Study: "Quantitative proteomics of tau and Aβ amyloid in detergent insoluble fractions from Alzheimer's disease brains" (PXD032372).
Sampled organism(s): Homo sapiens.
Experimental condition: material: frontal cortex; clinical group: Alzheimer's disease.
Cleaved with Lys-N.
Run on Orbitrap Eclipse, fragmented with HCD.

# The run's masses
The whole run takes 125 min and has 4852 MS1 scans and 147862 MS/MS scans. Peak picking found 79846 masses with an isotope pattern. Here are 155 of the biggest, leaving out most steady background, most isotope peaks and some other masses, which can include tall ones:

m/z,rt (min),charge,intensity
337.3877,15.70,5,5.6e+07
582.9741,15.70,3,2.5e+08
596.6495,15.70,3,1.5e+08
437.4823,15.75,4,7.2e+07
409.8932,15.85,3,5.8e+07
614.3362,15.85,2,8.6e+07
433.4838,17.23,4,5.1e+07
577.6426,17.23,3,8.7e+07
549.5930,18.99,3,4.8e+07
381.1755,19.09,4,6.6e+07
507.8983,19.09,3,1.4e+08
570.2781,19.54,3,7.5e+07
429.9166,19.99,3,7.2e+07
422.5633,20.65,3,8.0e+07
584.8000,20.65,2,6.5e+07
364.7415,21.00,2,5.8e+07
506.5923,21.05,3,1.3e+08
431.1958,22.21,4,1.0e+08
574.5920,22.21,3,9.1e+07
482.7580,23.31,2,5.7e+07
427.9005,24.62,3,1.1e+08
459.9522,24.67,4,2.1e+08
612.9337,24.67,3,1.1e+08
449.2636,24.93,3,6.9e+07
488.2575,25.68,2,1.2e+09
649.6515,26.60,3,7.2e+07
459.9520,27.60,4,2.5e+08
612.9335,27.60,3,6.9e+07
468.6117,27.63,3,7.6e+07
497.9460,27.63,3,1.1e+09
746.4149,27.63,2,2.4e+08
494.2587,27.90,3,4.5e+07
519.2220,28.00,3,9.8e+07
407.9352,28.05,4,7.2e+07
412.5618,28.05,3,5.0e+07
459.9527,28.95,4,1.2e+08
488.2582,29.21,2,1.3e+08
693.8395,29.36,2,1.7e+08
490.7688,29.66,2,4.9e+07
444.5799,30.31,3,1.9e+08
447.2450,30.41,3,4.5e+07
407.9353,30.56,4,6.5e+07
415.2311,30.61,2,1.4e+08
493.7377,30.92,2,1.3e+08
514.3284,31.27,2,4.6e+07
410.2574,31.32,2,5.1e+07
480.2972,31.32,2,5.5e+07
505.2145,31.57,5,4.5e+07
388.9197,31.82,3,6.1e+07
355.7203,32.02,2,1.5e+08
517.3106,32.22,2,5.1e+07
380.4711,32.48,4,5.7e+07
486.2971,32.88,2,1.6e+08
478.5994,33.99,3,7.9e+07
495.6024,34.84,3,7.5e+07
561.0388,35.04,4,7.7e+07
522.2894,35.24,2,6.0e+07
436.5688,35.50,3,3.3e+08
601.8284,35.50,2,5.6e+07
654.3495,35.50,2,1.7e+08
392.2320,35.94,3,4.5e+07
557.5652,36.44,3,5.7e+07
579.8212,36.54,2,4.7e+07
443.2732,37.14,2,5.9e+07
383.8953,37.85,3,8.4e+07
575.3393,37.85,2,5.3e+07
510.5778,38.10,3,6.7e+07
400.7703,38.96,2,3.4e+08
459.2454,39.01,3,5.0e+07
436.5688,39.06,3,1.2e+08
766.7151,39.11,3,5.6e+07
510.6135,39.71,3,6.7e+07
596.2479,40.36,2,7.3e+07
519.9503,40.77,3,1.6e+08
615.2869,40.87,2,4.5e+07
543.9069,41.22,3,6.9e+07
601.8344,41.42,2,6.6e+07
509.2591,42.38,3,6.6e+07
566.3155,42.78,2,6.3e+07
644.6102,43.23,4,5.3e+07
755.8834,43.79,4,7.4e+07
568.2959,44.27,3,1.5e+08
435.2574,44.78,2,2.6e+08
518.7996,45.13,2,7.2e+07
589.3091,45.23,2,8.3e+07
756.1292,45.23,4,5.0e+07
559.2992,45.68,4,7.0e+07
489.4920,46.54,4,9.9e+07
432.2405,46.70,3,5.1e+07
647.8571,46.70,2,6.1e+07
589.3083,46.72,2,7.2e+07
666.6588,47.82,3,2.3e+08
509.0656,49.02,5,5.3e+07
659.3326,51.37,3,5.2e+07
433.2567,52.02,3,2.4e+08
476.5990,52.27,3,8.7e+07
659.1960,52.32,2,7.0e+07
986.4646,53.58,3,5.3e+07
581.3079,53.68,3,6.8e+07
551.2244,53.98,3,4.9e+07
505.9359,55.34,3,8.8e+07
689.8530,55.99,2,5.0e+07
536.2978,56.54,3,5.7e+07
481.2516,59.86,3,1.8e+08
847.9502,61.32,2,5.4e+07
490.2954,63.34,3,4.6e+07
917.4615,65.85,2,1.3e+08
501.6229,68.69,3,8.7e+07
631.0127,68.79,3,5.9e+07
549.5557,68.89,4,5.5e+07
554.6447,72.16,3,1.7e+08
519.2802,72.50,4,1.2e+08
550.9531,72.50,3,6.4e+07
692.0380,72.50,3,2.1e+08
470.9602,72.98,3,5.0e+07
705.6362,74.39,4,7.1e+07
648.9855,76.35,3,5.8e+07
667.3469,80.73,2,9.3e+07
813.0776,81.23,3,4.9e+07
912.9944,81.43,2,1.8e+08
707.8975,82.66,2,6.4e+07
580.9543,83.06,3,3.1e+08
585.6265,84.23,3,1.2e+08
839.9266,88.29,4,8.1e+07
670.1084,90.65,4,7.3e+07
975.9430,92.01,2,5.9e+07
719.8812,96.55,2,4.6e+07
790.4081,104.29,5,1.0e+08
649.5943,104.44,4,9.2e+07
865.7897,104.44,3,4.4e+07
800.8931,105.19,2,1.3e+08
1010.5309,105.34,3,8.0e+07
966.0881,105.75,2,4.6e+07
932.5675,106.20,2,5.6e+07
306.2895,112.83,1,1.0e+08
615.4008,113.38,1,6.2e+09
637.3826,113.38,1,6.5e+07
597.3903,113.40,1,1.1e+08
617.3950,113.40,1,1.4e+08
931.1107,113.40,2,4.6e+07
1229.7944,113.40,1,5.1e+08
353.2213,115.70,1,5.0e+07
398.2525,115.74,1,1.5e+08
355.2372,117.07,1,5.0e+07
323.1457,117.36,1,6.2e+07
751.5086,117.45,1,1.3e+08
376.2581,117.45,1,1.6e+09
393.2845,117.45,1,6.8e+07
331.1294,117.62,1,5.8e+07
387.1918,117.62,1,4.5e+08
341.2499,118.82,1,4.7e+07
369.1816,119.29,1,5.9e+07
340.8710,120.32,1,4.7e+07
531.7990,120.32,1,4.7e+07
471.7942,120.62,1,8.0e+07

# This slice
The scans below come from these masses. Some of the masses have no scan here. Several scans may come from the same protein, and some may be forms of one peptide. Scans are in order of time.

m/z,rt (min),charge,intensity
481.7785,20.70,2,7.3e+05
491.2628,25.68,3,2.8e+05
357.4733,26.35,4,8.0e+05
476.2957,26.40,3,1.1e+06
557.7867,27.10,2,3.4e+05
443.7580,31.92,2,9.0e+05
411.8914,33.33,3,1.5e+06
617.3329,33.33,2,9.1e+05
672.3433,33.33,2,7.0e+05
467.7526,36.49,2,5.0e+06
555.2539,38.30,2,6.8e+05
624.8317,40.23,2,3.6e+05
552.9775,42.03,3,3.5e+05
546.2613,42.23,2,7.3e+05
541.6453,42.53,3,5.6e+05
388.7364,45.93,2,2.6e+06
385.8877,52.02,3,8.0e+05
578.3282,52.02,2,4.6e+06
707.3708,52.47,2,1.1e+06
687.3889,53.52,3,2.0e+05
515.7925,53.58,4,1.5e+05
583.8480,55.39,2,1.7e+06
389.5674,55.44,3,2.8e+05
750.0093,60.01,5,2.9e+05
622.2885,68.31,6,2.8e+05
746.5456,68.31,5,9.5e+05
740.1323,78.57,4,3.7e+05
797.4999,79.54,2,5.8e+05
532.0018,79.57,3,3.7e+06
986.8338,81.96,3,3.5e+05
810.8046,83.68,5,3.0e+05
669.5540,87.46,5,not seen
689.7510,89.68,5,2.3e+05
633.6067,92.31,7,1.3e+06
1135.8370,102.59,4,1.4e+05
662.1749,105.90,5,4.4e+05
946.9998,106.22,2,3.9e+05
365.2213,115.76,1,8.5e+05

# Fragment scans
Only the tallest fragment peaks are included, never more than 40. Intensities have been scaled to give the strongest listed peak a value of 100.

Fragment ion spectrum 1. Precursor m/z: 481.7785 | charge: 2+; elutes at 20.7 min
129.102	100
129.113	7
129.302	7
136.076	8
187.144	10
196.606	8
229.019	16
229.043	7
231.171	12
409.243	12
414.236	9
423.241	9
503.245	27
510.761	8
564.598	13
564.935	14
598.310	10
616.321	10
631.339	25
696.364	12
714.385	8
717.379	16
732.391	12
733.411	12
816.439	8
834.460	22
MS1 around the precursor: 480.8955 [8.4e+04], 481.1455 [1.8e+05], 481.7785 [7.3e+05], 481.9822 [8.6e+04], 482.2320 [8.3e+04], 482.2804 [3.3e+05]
Labelled peaks: 231.171 [y2] | 414.236 [b8-H2O(2+)] | 423.241 [b8(2+)] | 503.245 [b5] | 631.339 [b6] | 714.385 [b7-H2O] | 732.391 [b7] | 733.411 [y7] | 816.439 [y8-H2O] | 834.460 [y8]
Suggested sequence: KTGTDKTLV
Reliability: confident
Source protein: Coactosin-like protein (COTL1, Q14019)

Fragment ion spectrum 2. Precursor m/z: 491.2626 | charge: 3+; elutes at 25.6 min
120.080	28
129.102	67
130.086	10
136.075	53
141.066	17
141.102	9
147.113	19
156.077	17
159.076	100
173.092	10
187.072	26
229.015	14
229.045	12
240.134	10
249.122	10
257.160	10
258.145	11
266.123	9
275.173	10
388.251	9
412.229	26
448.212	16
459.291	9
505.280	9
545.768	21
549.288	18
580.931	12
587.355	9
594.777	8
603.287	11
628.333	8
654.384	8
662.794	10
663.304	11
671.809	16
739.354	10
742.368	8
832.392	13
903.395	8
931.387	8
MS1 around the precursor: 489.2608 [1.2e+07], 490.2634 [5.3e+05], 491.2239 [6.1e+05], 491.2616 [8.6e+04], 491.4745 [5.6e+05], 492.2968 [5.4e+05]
Labelled peaks: 120.080 [b2-H2O(2+)] | 129.102 [y1-H2O] | 130.086 [y1-NH3] | 147.113 [y1] | 240.134 [b2-NH3] | 257.160 [b2] | 258.145 [y2-NH3] | 275.173 [y2] | 388.251 [y3] | 459.291 [y4] | 587.355 [y5] | 628.333 [b5] | 739.354 [b6-H2O]
Suggested sequence: KQLEEEQQALQK
Reliability: confident
Source protein: Tropomyosin beta chain (TPM2, P07951)

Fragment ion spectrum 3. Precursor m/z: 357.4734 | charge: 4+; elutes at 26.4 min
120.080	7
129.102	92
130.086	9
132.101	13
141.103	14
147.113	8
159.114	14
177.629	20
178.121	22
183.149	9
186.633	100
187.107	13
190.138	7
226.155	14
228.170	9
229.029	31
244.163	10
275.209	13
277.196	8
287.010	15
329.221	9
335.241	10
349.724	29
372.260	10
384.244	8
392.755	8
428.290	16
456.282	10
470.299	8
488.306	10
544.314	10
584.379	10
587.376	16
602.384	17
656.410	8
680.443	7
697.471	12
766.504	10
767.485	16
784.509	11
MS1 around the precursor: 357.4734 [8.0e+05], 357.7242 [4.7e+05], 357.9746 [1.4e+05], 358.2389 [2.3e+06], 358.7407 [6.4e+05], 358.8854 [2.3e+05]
Labelled peaks: 129.102 [y1-H2O] | 130.086 [y1-NH3] | 147.113 [y1] | 178.121 [y3-NH3(2+)] | 186.633 [y3(2+)] | 275.209 [y2] | 372.260 [y3] | 384.244 [b7-NH3(2+)] | 392.755 [b7(2+)] | 544.314 [y5] | 680.443 [b6-NH3] | 697.471 [b6] | 766.504 [b7-H2O] | 767.485 [b7-NH3] | 784.509 [b7]
Suggested sequence: KLRSIVSVGDPKK
Reliability: confident
Source protein: Serine/threonine-protein kinase PAK 1 (PAK1, Q13153) (or a close relative)

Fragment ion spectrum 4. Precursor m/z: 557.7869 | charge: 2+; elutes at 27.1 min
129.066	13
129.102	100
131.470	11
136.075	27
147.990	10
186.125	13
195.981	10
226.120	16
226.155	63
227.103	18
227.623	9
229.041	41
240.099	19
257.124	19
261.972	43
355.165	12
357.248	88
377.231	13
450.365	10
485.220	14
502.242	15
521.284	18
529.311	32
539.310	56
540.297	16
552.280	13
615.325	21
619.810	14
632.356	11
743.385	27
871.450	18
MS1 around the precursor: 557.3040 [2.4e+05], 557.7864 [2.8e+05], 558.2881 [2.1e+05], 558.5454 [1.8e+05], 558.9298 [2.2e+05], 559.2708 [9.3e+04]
Labelled peaks: 226.120 [y2-H2O] | 227.103 [y2-NH3] | 355.165 [y3-NH3] | 485.220 [b4-NH3] | 502.242 [b4] | 615.325 [b5] | 743.385 [b6] | 871.450 [b7]
Suggested sequence: KQMNLQQQP
Reliability: probable
Source protein: Serine/threonine-protein kinase PAK 1 (PAK1, Q13153) (or a close relative)

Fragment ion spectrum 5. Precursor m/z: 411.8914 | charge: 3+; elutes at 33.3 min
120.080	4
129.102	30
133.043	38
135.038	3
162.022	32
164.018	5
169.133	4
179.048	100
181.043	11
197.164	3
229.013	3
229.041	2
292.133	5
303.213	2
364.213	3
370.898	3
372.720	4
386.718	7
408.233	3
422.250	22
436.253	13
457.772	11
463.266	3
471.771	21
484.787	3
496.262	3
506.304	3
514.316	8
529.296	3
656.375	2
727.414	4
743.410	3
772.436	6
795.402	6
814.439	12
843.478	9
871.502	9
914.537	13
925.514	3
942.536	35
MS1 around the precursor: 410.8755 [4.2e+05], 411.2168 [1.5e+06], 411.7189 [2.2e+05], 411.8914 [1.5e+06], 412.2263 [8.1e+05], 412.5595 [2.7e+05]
Labelled peaks: 133.043 [C(cam) immonium] | 179.048 [y1] | 292.133 [y2] | 386.718 [b7(2+)] | 436.253 [b8(2+)] | 463.266 [b9-NH3(2+)] | 471.771 [b9(2+)] | 772.436 [b7] | 871.502 [b8] | 914.537 [a9] | 925.514 [b9-NH3] | 942.536 [b9]
Suggested sequence: KSLSREAVAIC[+57.0215]
Reliability: probable
Source protein: Protein kinase C gamma type (PRKCG, P05129)

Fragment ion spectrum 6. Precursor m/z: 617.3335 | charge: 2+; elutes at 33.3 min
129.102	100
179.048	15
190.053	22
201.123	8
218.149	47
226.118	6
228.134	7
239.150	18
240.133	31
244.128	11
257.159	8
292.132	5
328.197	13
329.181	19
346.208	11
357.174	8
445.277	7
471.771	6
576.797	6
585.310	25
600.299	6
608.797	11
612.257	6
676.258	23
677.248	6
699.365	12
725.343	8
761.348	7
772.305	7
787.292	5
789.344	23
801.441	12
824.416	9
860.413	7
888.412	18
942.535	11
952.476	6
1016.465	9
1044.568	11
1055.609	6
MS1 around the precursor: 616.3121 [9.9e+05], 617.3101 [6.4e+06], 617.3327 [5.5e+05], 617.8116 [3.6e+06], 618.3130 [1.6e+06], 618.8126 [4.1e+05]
The same neutral mass as scan 5, at another charge and at about the same time. The peaks in common include scan 5's b9, b9(2+), y1 and y2.
Labelled peaks: 179.048 [y1] | 292.132 [y2] | 471.771 [b9(2+)] | 942.535 [b9] | 1055.609 [b10]
Suggested sequence: KSLSREAVAIC[+57.0215]
Reliability: possible
Source protein: Protein kinase C gamma type (PRKCG, P05129), if the peptide is right

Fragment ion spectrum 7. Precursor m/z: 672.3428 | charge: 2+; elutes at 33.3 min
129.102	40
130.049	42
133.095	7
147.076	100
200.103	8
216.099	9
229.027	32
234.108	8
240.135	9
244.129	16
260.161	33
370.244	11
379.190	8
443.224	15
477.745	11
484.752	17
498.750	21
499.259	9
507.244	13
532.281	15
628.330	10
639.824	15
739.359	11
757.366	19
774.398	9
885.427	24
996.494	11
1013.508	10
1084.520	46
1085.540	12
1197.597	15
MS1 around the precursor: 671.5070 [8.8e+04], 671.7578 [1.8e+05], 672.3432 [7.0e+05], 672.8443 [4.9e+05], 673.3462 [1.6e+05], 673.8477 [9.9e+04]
Relative to scan 2, the neutral mass is about 128.09 Da lighter. The peaks in common include scan 2's b5. Moved by the same mass: that scan's y2 to 147.076 (y1 here), y3 to 260.161 (y2 here).
Labelled peaks: 130.049 [y1-NH3] | 147.076 [y1] | 200.103 [internal QA] | 240.135 [b2-NH3] | 260.161 [y2] | 370.244 [b3] | 379.190 [b6(2+)] | 443.224 [b7(2+)] | 507.244 [b8(2+)] | 628.330 [b5] | 739.359 [b6-H2O] | 757.366 [b6] | 885.427 [b7] | 1013.508 [b8] | 1084.520 [b9] | 1197.597 [b10]
Suggested sequence: KQLEEEQQALQ
Reliability: confident
Source protein: Tropomyosin beta chain (TPM2, P07951)

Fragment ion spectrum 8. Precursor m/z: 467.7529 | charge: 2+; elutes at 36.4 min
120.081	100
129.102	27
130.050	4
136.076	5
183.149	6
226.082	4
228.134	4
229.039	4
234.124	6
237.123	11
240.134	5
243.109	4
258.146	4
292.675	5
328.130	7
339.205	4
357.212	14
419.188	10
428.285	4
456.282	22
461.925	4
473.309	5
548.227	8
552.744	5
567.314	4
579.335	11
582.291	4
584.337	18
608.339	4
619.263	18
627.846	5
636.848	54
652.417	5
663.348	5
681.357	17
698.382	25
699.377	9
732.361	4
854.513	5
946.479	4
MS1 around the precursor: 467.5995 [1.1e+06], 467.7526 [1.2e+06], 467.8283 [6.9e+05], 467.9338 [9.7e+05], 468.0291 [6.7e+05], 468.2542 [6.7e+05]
Labelled peaks: 120.081 [F immonium] | 228.134 [internal VQ] | 237.123 [y2] | 240.134 [b2-H2O] | 243.109 [internal QN] | 258.146 [b2] | 292.675 [b5(2+)] | 339.205 [b3-H2O] | 357.212 [b3] | 428.285 [a4] | 456.282 [b4] | 567.314 [b5-NH3] | 584.337 [b5] | 681.357 [b6-NH3] | 698.382 [b6]
Suggested sequence: KEVVQNFA
Reliability: confident
Source protein: Coactosin-like protein (COTL1, Q14019)
Apparently also in the isolation window: KGIRLTIAEERD/3 at m/z 467.60, with 419.188 [y3] | 548.227 [y4] | 619.263 [y5] | 946.479 [y8]

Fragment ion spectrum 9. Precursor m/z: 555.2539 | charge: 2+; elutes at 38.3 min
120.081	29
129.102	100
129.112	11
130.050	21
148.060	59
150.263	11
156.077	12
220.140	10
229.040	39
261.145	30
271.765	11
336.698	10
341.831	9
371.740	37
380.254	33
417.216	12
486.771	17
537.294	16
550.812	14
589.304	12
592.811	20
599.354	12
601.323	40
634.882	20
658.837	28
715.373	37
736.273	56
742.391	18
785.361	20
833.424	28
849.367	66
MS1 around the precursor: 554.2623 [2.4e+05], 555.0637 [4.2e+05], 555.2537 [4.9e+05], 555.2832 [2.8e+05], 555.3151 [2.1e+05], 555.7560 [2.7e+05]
Labelled peaks: 130.050 [y1-H2O] | 148.060 [y1] | 261.145 [y2] | 736.273 [b6] | 849.367 [b7]
Suggested sequence: KM[+15.9949]SDEEILE
Reliability: probable
Source protein: Serine/threonine-protein kinase PAK 1 (PAK1, Q13153)

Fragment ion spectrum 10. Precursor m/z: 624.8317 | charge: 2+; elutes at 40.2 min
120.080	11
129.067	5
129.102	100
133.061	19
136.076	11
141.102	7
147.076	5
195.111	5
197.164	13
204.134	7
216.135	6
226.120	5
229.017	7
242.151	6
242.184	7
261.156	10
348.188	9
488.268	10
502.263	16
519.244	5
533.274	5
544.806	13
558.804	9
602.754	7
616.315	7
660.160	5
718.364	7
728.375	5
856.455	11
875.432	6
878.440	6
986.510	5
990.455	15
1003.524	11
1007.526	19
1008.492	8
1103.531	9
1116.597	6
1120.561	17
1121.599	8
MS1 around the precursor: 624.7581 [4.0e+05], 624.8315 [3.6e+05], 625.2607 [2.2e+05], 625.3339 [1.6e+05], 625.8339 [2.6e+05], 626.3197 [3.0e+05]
Labelled peaks: 120.080 [F immonium] | 133.061 [y1] | 242.184 [b2] | 502.263 [b8(2+)] | 558.804 [b9(2+)] | 616.315 [p-NH3(2+)] | 856.455 [b7] | 878.440 [y7] | 986.510 [b8-NH3] | 990.455 [y8-NH3] | 1003.524 [b8] | 1103.531 [y9-NH3] | 1116.597 [b9] | 1120.561 [y9]
Suggested sequence: KIEERAEFLN
Reliability: confident
Source protein: Caldesmon (CALD1, Q05682)

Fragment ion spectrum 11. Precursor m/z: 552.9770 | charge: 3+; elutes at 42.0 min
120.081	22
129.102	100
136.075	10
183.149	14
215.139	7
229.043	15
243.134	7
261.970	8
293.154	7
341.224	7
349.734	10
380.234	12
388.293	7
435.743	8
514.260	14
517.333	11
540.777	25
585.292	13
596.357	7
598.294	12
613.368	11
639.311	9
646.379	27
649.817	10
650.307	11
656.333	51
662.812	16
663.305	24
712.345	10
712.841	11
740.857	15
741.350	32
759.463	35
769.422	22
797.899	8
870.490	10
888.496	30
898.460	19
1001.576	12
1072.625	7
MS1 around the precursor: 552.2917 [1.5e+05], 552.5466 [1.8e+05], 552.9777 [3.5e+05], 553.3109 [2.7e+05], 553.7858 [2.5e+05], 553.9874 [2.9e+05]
Labelled peaks: 120.081 [b2-H2O(2+)] | 129.102 [y1-H2O] | 215.139 [internal LE-CO] | 243.134 [internal LE] | 293.154 [b5(2+)] | 380.234 [y6(2+)] | 388.293 [y3] | 435.743 [y7-H2O(2+)] | 514.260 [b4] | 517.333 [y4] | 585.292 [b5] | 639.311 [b6-NH3] | 646.379 [y5] | 656.333 [b6] | 759.463 [y6] | 769.422 [b7] | 870.490 [y7-H2O] | 888.496 [y7] | 898.460 [b8] | 1001.576 [y8] | 1072.625 [y9]
Suggested sequence: KQQEAALELEELKK
Reliability: confident
Source protein: Caldesmon (CALD1, Q05682)

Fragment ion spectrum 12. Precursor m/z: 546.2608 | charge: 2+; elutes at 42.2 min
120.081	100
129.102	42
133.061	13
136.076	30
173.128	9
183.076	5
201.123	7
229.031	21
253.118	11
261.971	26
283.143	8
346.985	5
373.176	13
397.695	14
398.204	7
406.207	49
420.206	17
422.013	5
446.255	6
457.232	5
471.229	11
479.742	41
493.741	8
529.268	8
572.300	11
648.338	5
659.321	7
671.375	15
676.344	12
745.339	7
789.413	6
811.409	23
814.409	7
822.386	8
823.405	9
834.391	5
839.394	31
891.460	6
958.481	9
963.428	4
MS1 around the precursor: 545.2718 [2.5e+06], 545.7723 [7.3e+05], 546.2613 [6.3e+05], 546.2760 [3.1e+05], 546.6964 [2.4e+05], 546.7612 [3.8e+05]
Labelled peaks: 120.081 [F immonium] | 136.076 [Y immonium] | 253.118 [y2] | 420.206 [b6(2+)] | 493.741 [b7(2+)] | 529.268 [b4] | 659.321 [b5-NH3] | 676.344 [b5] | 811.409 [a6] | 822.386 [b6-NH3] | 834.391 [y6] | 839.394 [b6] | 963.428 [y7]
Suggested sequence: KERDFYFS
Reliability: confident
Source protein: Microtubule-associated protein RP/EB family member 3 (MAPRE3, Q9UPY8)

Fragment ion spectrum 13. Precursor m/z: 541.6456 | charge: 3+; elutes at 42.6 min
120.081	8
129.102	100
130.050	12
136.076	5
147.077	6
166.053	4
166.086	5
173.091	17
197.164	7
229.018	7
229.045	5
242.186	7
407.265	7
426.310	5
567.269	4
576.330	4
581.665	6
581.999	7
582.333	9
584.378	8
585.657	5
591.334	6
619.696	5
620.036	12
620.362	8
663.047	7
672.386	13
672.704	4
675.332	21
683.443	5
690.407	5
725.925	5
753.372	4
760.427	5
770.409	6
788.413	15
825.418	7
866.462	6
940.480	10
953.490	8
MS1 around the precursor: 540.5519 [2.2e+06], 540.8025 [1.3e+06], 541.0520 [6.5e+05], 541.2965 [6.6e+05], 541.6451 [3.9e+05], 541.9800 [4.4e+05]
Labelled peaks: 173.091 [y2] | 242.186 [b2] | 584.378 [b6] | 683.443 [b7] | 725.925 [b14(2+)] | 825.418 [y8-H2O] | 940.480 [y9]
Suggested sequence: KLIGTAVPQRTSPTGP
Reliability: probable
Source protein: Microtubule-associated protein RP/EB family member 3 (MAPRE3, Q9UPY8)

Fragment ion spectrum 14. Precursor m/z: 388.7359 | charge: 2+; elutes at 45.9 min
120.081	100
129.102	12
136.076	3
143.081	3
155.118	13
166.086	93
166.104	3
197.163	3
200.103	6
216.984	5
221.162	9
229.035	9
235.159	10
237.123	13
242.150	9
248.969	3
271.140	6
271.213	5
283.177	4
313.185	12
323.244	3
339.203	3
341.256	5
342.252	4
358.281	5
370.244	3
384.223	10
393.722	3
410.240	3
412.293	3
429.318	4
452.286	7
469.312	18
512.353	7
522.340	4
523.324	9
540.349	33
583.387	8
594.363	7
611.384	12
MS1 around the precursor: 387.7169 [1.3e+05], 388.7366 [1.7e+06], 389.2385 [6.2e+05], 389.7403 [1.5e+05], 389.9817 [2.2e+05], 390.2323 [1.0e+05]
Labelled peaks: 120.081 [F immonium] | 143.081 [internal AA] | 166.086 [y1] | 200.103 [internal QA] | 235.159 [b4(2+)] | 237.123 [y2] | 242.150 [internal LQ] | 271.140 [internal QAA] | 313.185 [internal LQA] | 323.244 [b3-H2O] | 341.256 [b3] | 384.223 [internal LQAA] | 452.286 [b4-NH3] | 469.312 [b4] | 512.353 [a5] | 522.340 [b5-H2O] | 523.324 [b5-NH3] | 540.349 [b5] | 594.363 [b6-NH3] | 611.384 [b6]
Suggested sequence: KVLQAAF
Reliability: likely
Source protein: Microtubule-associated protein RP/EB family member 3 (MAPRE3, Q9UPY8), if the peptide is right

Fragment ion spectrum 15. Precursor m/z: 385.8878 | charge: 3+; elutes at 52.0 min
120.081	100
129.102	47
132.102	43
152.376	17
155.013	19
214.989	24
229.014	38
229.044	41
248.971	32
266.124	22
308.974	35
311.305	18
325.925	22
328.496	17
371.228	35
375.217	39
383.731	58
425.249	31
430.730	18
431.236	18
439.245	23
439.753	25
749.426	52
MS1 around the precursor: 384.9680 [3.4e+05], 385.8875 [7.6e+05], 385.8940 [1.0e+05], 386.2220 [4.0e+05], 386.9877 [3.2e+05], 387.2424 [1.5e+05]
Labelled peaks: 120.081 [F immonium] | 132.102 [y1] | 371.228 [b3] | 375.217 [b6(2+)] | 430.730 [b7-NH3(2+)] | 431.236 [b7-NH3(2+) M+1] | 439.245 [b7(2+)] | 749.426 [b6]
Suggested sequence: KELLQHQFL
Reliability: confident
Source protein: Serine/threonine-protein kinase PAK 1 (PAK1, Q13153)

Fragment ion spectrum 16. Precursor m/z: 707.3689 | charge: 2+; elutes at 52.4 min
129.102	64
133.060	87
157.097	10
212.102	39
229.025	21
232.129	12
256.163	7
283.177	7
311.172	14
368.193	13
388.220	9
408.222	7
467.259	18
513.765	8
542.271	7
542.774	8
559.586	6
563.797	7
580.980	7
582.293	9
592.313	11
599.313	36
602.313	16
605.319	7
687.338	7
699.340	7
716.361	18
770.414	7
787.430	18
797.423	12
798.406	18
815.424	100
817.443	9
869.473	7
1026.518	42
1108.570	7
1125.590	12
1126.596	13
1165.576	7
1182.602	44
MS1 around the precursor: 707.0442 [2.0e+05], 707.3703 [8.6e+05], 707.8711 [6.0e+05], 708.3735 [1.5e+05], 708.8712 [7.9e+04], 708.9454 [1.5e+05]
Labelled peaks: 129.102 [internal VG-CO] | 133.060 [y1] | 157.097 [internal VG] | 212.102 [internal PN] | 232.129 [y2] | 256.163 [internal VGV] | 311.172 [internal NVP] | 368.193 [internal PNVG] | 388.220 [y4] | 467.259 [internal PNVGV] | 513.765 [b10(2+)] | 582.293 [y6-NH3] | 599.313 [y6] | 602.313 [b6] | 716.361 [b7] | 787.430 [a8] | 797.423 [b8-H2O] | 798.406 [b8-NH3] | 815.424 [b8] | 1026.518 [b10] | 1108.570 [b11-NH3] | 1125.590 [b11] | 1126.596 [b11 M+1] | 1165.576 [b12-NH3] | 1182.602 [b12]
Suggested sequence: KSGSLENVPNVGVN
Reliability: confident
Source protein: Biliverdin reductase A (BLVRA, P53004)

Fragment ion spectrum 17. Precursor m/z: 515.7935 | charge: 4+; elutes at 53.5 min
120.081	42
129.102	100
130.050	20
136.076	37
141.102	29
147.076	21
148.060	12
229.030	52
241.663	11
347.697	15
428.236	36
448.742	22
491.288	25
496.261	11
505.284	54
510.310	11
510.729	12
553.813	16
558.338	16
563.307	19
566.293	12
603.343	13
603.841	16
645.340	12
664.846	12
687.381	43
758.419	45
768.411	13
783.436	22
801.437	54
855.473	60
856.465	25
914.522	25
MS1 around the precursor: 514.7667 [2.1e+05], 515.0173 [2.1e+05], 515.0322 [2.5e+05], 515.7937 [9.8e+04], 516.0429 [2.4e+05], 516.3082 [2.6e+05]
Labelled peaks: 428.236 [y8(2+)] | 448.742 [b9(2+)] | 505.284 [b10(2+)] | 553.813 [b11(2+)] | 558.338 [y5] | 603.343 [b12(2+)] | 603.841 [b12(2+) M+1] | 687.381 [y6] | 758.419 [y7] | 855.473 [y8]
Suggested sequence: KPTKPAASDLPVPAEGVRNI
Reliability: probable
Source protein: Caldesmon (CALD1, Q05682)

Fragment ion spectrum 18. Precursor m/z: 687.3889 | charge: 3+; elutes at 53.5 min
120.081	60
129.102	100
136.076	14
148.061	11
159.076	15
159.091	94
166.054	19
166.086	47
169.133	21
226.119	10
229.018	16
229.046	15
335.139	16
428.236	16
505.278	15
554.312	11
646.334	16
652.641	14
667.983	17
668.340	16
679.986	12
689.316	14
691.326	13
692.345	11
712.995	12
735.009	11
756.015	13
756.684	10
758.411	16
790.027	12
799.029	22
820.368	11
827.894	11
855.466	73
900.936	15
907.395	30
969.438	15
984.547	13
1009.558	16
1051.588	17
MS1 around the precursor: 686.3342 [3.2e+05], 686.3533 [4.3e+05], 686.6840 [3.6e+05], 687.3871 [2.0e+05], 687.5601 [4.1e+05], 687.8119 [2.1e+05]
Same neutral mass as scan 17, in a different charge state and at about the same time. The peaks in common include scan 17's b10(2+), y7, y8 and y8(2+).
Labelled peaks: 428.236 [y8(2+)] | 505.278 [b10(2+)] | 758.411 [y7] | 855.466 [y8] | 1009.558 [b10] | 1051.588 [y10]
Suggested sequence: KPTKPAASDLPVPAEGVRNI
Reliability: possible
Source protein: Caldesmon (CALD1, Q05682), if the peptide is right

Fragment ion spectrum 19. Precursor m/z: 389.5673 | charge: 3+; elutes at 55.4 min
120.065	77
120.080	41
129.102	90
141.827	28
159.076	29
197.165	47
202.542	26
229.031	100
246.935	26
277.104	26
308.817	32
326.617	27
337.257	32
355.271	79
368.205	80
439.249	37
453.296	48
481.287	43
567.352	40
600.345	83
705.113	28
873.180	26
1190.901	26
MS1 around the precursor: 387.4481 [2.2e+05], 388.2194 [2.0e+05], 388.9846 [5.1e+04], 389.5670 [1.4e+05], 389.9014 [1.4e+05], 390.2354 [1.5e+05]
Labelled peaks: 120.065 [y1] | 337.257 [b3-H2O] | 355.271 [b3] | 368.205 [internal PRN] | 481.287 [internal PRNL] | 567.352 [b5] | 600.345 [y5]
Suggested sequence: KLIPDPRNLT
Reliability: probable
Source protein: Protein kinase C gamma type (PRKCG, P05129)

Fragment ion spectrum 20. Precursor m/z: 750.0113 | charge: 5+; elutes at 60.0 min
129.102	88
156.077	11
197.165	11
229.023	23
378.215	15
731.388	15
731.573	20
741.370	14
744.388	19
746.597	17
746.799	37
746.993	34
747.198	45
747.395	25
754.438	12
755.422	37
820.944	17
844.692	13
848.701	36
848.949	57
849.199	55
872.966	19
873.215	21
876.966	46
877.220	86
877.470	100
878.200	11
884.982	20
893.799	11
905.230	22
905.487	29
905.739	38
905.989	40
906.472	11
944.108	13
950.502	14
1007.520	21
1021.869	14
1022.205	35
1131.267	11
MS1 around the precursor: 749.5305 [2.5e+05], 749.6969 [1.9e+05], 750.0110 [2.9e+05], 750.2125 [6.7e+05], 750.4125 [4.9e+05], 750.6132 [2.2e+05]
Labelled peaks: 378.215 [y6(2+)] | 746.597 [p-NH3(5+)] | 746.799 [p-NH3(5+) M+1] | 746.993 [p-NH3(5+) M+2] | 747.198 [p-NH3(5+) M+3] | 754.438 [b15(2+)] | 755.422 [y6] | 820.944 [y15(2+)] | 884.982 [y16(2+)] | 950.502 [y17(2+)] | 1007.520 [y18(2+)] | 1021.869 [y28(3+)] | 1022.205 [y28(3+) M+1] | 1131.267 [y32(3+)]
Suggested sequence: KLIGTAVPQRTSPTGPKNMQTSGRLSNVAPPC[+57.0215]ILR
Reliability: possible
Source protein: Microtubule-associated protein RP/EB family member 3 (MAPRE3, Q9UPY8), if the peptide is right

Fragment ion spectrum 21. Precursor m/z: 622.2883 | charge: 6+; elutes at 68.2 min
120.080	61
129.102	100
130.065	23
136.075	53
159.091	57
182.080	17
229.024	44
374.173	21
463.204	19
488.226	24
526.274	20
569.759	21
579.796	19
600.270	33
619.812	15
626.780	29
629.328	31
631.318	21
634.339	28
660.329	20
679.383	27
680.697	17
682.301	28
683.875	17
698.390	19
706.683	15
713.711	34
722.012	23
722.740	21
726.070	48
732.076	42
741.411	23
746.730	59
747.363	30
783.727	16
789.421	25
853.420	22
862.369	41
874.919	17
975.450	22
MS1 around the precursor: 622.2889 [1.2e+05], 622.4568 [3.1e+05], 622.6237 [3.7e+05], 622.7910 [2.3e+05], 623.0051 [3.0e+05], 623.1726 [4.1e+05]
Labelled peaks: 120.080 [F immonium] | 136.075 [Y immonium] | 159.091 [W immonium] | 374.173 [y5(2+)] | 463.204 [y3] | 488.226 [y7(2+)] | 569.759 [y8(2+)] | 600.270 [y4] | 626.780 [y9(2+)] | 631.318 [b11(2+)] | 660.329 [b6] | 682.301 [y10-NH3(2+)] | 747.363 [b7] | 862.369 [y6] | 975.450 [y7]
Suggested sequence: KTAPFDSRFPNQNQTRNC[+57.0215]WQNYLDFHRC[+57.0215]Q
Reliability: probable
Source protein: Cytochrome c oxidase subunit 6B1 (COX6B1, P14854)

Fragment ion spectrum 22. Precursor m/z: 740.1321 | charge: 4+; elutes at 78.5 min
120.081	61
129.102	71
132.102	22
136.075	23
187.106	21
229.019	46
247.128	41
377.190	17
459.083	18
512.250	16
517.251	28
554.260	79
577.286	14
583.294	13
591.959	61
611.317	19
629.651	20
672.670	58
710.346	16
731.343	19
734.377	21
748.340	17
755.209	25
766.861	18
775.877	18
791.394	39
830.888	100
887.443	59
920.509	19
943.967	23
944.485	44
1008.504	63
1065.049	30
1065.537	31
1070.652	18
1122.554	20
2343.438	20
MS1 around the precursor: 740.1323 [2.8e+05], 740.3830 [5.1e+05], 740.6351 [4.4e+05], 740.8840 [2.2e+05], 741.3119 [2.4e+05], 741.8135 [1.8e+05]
Labelled peaks: 132.102 [y1] | 247.128 [y2] | 554.260 [b16(3+)] | 583.294 [internal PSARNG] | 591.959 [b17(3+)] | 629.651 [b18(3+)] | 672.670 [b19(3+)] | 731.343 [b14(2+)] | 766.861 [b15(2+)] | 830.888 [b16(2+)] | 887.443 [b17(2+)] | 943.967 [b18(2+)] | 1008.504 [b19(2+)] | 1065.049 [b20(2+)]
Suggested sequence: KNPPSARNGGHETDAQILELNQQLVDL
Reliability: probable
Source protein: Microtubule-associated protein RP/EB family member 3 (MAPRE3, Q9UPY8)

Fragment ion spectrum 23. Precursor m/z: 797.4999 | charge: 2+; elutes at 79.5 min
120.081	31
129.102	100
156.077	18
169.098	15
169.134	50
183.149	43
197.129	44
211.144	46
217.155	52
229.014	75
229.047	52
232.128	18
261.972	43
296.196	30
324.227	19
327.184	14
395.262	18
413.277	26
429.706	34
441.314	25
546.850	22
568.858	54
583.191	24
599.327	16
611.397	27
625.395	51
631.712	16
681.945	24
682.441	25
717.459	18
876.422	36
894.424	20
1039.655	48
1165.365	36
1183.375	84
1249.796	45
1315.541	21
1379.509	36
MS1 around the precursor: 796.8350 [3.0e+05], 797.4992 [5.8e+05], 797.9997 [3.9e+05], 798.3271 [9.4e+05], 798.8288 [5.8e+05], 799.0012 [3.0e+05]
Labelled peaks: 232.128 [y3] | 296.196 [b3-NH3] | 324.227 [internal PLI] | 441.314 [b4] | 568.858 [b11(2+)] | 625.395 [b12(2+)] | 681.945 [b13(2+)] | 682.441 [b13(2+) M+1] | 717.459 [b14(2+)] | 1039.655 [b10] | 1249.796 [b12]
Suggested sequence: KIAKPLSSLTPLIAAA
Reliability: probable
Source protein: Serine/threonine-protein kinase PAK 1 (PAK1, Q13153)

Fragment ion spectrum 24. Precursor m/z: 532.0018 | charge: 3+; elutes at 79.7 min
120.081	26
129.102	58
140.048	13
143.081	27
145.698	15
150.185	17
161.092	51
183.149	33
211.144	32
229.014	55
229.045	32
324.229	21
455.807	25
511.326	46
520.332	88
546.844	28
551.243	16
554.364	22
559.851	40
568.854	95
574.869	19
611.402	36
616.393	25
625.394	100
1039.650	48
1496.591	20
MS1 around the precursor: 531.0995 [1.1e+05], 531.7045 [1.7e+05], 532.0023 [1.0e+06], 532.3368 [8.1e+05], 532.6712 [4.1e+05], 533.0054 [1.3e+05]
Same neutral mass as scan 23, in a different charge state and at about the same time. The peaks in common include scan 23's b10, b11(2+) and b12(2+).
Labelled peaks: 143.081 [y2-H2O] | 161.092 [y2] | 183.149 [internal PL-CO] | 211.144 [internal PL] | 324.229 [internal PLI] | 511.326 [b10-H2O(2+)] | 520.332 [b10(2+)] | 559.851 [b11-H2O(2+)] | 568.854 [b11(2+)] | 616.393 [b12-H2O(2+)] | 625.394 [b12(2+)] | 1039.650 [b10]
Suggested sequence: KIAKPLSSLTPLIAAA
Reliability: probable
Source protein: Serine/threonine-protein kinase PAK 1 (PAK1, Q13153)

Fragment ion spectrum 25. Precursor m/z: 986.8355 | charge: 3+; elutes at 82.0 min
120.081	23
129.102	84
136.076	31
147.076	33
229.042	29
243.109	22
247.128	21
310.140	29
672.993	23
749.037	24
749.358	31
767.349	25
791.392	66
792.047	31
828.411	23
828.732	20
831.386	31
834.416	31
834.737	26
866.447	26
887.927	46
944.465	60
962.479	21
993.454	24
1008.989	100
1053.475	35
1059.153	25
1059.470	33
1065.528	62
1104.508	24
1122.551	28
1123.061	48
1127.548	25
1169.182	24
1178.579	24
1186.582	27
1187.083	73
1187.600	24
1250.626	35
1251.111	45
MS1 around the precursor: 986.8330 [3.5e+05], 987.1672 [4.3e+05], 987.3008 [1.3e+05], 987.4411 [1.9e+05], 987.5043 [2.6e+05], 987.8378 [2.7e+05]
Against scan 22, the neutral mass is about 0.99 Da heavier. The peaks in common include scan 22's y2. Moved by the same mass, divided by the ion's charge: that scan's b15(2+) to 767.349, b16(2+) to 831.386, b17(2+) to 887.927, b18(2+) to 944.465, b19(2+) to 1008.989.
Labelled peaks: 247.128 [y2] | 767.349 [b15(2+)] | 831.386 [b16(2+)] | 866.447 [b8] | 887.927 [b17(2+)] | 944.465 [b18(2+)] | 962.479 [b10-H2O] | 1008.989 [b19(2+)] | 1065.528 [b20(2+)] | 1122.551 [b21(2+)] | 1123.061 [b21(2+) M+1] | 1186.582 [b22(2+)] | 1187.083 [b22(2+) M+1] | 1250.626 [b23(2+)]
Suggested sequence: KNPPSARN[+0.9840]GGHETDAQILELNQQLVDL
Reliability: likely
Other contenders: KN[+0.9840]PPSARNGGHETDAQILELNQQLVDL (unlikely)
The fragments leave the site open.
Source protein: Microtubule-associated protein RP/EB family member 3 (MAPRE3, Q9UPY8), if the peptide is right

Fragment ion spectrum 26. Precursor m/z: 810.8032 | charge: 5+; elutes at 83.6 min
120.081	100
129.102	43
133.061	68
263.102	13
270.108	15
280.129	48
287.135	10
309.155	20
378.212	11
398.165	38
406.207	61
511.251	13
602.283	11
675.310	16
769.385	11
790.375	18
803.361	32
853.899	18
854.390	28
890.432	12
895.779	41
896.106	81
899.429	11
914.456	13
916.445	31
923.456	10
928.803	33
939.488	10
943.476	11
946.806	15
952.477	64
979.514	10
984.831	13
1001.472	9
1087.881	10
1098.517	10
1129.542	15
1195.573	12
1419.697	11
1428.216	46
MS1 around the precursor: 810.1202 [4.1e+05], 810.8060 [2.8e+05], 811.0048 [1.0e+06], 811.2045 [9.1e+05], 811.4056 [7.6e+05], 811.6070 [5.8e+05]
Labelled peaks: 120.081 [F immonium] | 129.102 [b2(2+)] | 133.061 [y1] | 263.102 [y2-NH3] | 270.108 [internal PGD] | 280.129 [y2] | 309.155 [internal PPN] | 398.165 [internal PGDQ] | 406.207 [internal PPPN] | 511.251 [internal PGDQI] | 675.310 [y6-H2O] | 790.375 [y7] | 853.899 [b14(2+)] | 895.779 [b23(3+)] | 896.106 [b23(3+) M+1] | 928.803 [b24(3+)] | 952.477 [b25(3+)] | 984.831 [b26(3+)] | 1001.472 [y9] | 1098.517 [y10] | 1129.542 [b9] | 1195.573 [y11] | 1419.697 [b25-NH3(2+)] | 1428.216 [b25(2+)]
Suggested sequence: KKFFDANYDGKDYNPLLARQGQDVAPPPNPGDQIFN
Reliability: probable
Source protein: Microtubule-associated protein RP/EB family member 3 (MAPRE3, Q9UPY8)

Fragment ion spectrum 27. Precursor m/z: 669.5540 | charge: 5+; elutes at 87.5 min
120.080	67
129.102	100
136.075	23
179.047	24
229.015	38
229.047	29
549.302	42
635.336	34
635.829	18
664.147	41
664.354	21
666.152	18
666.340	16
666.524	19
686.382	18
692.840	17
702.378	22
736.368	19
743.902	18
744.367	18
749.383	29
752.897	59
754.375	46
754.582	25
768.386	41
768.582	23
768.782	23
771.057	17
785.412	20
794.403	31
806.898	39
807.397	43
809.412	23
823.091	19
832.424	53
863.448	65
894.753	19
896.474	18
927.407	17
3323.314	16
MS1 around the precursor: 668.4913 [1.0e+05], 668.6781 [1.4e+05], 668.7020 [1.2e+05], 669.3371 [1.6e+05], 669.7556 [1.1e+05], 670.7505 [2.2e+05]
Labelled peaks: 136.075 [Y immonium] | 549.302 [y9(2+)] | 635.336 [y11(2+)] | 686.382 [b13-H2O(2+)] | 692.840 [y12(2+)] | 744.367 [b14-NH3(2+)] | 749.383 [y13(2+)] | 752.897 [b14(2+)] | 806.898 [y14(2+)] | 807.397 [y14(2+) M+1] | 863.448 [y15(2+)]
Suggested sequence: KRTLGLGSLYGENDLLDLDGDPLRERQVAE selected as M+1
Reliability: possible
Source protein: Rho guanine nucleotide exchange factor 11 (ARHGEF11, O15085), if the peptide is right

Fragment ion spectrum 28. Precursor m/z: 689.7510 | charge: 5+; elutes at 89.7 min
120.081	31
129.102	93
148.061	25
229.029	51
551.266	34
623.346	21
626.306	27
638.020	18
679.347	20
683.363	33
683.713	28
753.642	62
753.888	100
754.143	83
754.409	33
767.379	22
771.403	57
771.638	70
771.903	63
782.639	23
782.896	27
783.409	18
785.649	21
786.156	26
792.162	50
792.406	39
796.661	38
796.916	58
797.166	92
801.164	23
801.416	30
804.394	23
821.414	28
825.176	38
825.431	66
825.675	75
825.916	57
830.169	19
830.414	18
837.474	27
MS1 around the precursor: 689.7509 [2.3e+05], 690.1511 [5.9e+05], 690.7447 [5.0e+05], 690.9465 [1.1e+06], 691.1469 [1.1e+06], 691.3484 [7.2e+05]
Labelled peaks: nothing assigned
Suggested sequence: unknown

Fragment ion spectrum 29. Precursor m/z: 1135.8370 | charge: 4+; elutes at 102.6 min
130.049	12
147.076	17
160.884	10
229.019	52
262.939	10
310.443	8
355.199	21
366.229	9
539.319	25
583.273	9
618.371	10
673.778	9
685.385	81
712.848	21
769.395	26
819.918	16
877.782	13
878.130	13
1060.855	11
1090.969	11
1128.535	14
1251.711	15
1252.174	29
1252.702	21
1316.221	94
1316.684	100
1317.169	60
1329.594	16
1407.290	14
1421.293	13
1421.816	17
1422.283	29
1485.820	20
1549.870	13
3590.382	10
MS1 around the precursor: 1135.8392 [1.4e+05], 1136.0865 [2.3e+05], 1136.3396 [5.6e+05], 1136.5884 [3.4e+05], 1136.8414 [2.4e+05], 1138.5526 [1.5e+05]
Labelled peaks: 130.049 [y1-NH3] | 147.076 [y1] | 355.199 [internal PEK] | 539.319 [internal PEKLA] | 685.385 [y6] | 712.848 [b12(2+)] | 769.395 [b13(2+)] | 819.918 [b14(2+)] | 1316.221 [b23(2+)] | 1329.594 [y12] | 1421.293 [b25(2+)] | 1485.820 [b26(2+)]
Suggested sequence: KAFERC[+57.0215]SEGVFLLTTTPRPVIVEPLEQLDDEDGLPEKLAQ
Reliability: possible
Source protein: Splicing factor, proline- and glutamine-rich (SFPQ, P23246), if the peptide is right

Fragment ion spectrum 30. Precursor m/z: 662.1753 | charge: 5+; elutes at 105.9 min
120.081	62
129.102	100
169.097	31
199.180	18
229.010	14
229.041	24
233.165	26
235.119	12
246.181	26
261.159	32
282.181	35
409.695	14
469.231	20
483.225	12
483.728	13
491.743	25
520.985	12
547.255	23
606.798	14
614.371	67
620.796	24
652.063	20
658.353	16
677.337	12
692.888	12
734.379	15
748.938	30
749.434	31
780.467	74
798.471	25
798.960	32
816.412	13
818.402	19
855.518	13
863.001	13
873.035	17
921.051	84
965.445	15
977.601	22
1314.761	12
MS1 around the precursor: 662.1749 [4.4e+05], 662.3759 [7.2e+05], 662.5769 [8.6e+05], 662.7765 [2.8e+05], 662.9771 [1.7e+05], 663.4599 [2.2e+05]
Labelled peaks: 120.081 [F immonium] | 129.102 [b2(2+)] | 169.097 [internal PA] | 233.165 [internal FI-CO] | 235.119 [internal PH] | 246.181 [y2] | 261.159 [internal FI] | 282.181 [internal LPA] | 409.695 [b7(2+)] | 483.225 [b8(2+)] | 483.728 [b8(2+) M+1] | 547.255 [b9(2+)] | 614.371 [y17(3+)] | 620.796 [b10(2+)] | 652.063 [y18(3+)] | 658.353 [b6] | 677.337 [b11(2+)] | 780.467 [y14(2+)] | 921.051 [y17(2+)] | 965.445 [b8] | 977.601 [y18(2+)]
Suggested sequence: KKGSQEC[+57.0215]FQFILPALPHAIDLLRDAIVKV
Reliability: probable
Source protein: Gephyrin (GPHN, Q9NQX3)

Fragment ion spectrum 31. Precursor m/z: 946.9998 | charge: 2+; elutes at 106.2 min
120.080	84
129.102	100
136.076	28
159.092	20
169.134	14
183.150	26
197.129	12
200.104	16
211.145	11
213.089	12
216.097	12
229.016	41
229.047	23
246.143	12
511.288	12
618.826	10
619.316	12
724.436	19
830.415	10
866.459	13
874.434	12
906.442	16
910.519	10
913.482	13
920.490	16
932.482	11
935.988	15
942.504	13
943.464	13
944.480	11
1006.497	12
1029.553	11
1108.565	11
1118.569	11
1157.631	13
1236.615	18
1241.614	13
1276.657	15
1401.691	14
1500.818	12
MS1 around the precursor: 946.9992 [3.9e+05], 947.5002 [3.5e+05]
Labelled peaks: 120.080 [F immonium] | 159.092 [W immonium] | 246.143 [y2] | 511.288 [b5-NH3] | 618.826 [b11-H2O(2+)] | 619.316 [b11-NH3(2+)] | 724.436 [b7] | 910.519 [b8] | 1236.615 [b11-H2O] | 1401.691 [b12]
Suggested sequence: KATLNPVWNETFVFNL
Reliability: probable
Source protein: Protein kinase C gamma type (PRKCG, P05129)

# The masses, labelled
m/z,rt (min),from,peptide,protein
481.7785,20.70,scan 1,KTGTDKTLV,COTL1
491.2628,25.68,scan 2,KQLEEEQQALQK,TPM2
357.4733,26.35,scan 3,KLRSIVSVGDPKK,PAK1 (or a close relative)
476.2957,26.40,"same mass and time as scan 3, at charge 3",KLRSIVSVGDPKK,PAK1 (or a close relative)
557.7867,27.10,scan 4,KQMNLQQQP,PAK1 (or a close relative)
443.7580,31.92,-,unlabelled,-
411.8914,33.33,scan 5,KSLSREAVAIC[+57.0215],PRKCG
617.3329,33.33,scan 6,KSLSREAVAIC[+57.0215] (uncertain),"PRKCG, if the peptide is right"
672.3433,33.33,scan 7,KQLEEEQQALQ,TPM2
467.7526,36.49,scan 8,KEVVQNFA,COTL1
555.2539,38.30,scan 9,KM[+15.9949]SDEEILE,PAK1
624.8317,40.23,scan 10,KIEERAEFLN,CALD1
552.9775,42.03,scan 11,KQQEAALELEELKK,CALD1
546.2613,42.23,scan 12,KERDFYFS,MAPRE3
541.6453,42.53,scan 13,KLIGTAVPQRTSPTGP,MAPRE3
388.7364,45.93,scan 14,KVLQAAF (uncertain),"MAPRE3, if the peptide is right"
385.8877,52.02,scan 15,KELLQHQFL,PAK1
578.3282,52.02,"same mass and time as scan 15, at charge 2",KELLQHQFL,PAK1
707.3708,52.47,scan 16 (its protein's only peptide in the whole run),KSGSLENVPNVGVN,BLVRA (rests on one peptide)
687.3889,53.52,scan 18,KPTKPAASDLPVPAEGVRNI (uncertain),"CALD1, if the peptide is right"
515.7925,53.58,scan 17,KPTKPAASDLPVPAEGVRNI,CALD1
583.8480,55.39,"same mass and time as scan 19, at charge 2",KLIPDPRNLT,PRKCG
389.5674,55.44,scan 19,KLIPDPRNLT,PRKCG
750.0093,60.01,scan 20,KLIGTAVPQRTSPTGPKNMQTSGRLSNVAPPC[+57.0215]ILR (uncertain),"MAPRE3, if the peptide is right"
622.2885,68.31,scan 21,KTAPFDSRFPNQNQTRNC[+57.0215]WQNYLDFHRC[+57.0215]Q,COX6B1
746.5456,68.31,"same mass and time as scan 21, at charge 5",KTAPFDSRFPNQNQTRNC[+57.0215]WQNYLDFHRC[+57.0215]Q,COX6B1
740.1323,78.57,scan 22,KNPPSARNGGHETDAQILELNQQLVDL,MAPRE3
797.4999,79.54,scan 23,KIAKPLSSLTPLIAAA,PAK1
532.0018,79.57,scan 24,KIAKPLSSLTPLIAAA,PAK1
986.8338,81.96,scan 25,KNPPSARN[+0.9840]GGHETDAQILELNQQLVDL (uncertain),"MAPRE3, if the peptide is right"
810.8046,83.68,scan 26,KKFFDANYDGKDYNPLLARQGQDVAPPPNPGDQIFN,MAPRE3
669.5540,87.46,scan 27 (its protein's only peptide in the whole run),KRTLGLGSLYGENDLLDLDGDPLRERQVAE selected as M+1 (uncertain),"ARHGEF11, if the peptide is right (rests on one peptide)"
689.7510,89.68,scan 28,unlabelled,-
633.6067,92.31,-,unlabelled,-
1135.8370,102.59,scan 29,KAFERC[+57.0215]SEGVFLLTTTPRPVIVEPLEQLDDEDGLPEKLAQ (uncertain),"SFPQ, if the peptide is right"
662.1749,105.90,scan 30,KKGSQEC[+57.0215]FQFILPALPHAIDLLRDAIVKV,GPHN
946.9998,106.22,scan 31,KATLNPVWNETFVFNL,PRKCG
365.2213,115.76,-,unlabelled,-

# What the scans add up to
- Scans 1 and 8: 2 peptides of Coactosin-like protein (COTL1, Q14019). These scans cover residues 93-109 of its 142 residues.
- Scans 2 and 7: 2 peptides of Tropomyosin beta chain (TPM2, P07951). These scans cover residues 37-48 of its 284 residues.
- Scans 3, 4, 9, 15, 23 and 24: 5 peptides of Serine/threonine-protein kinase PAK 1 (PAK1, Q13153). These scans cover residues 247-268, 299-307 and 513-537 of its 545 residues. 2 of the peptides could also come from a close relative.
- Scans 5, 19 and 31: 3 peptides of Protein kinase C gamma type (PRKCG, P05129). These scans cover residues 199-208, 216-231 and 576-586 of its 697 residues. Scan 6 may belong here too.
- Scans 10, 11 and 17: 3 peptides of Caldesmon (CALD1, Q05682). These scans cover residues 557-570, 645-654 and 693-712 of its 793 residues. Scan 18 may belong here too.
- Scans 12, 13, 22 and 26: 4 peptides of Microtubule-associated protein RP/EB family member 3 (MAPRE3, Q9UPY8). These scans cover residues 112-147, 151-166, 186-212 and 221-228 of its 281 residues. Scans 14, 20 and 25 may belong here too.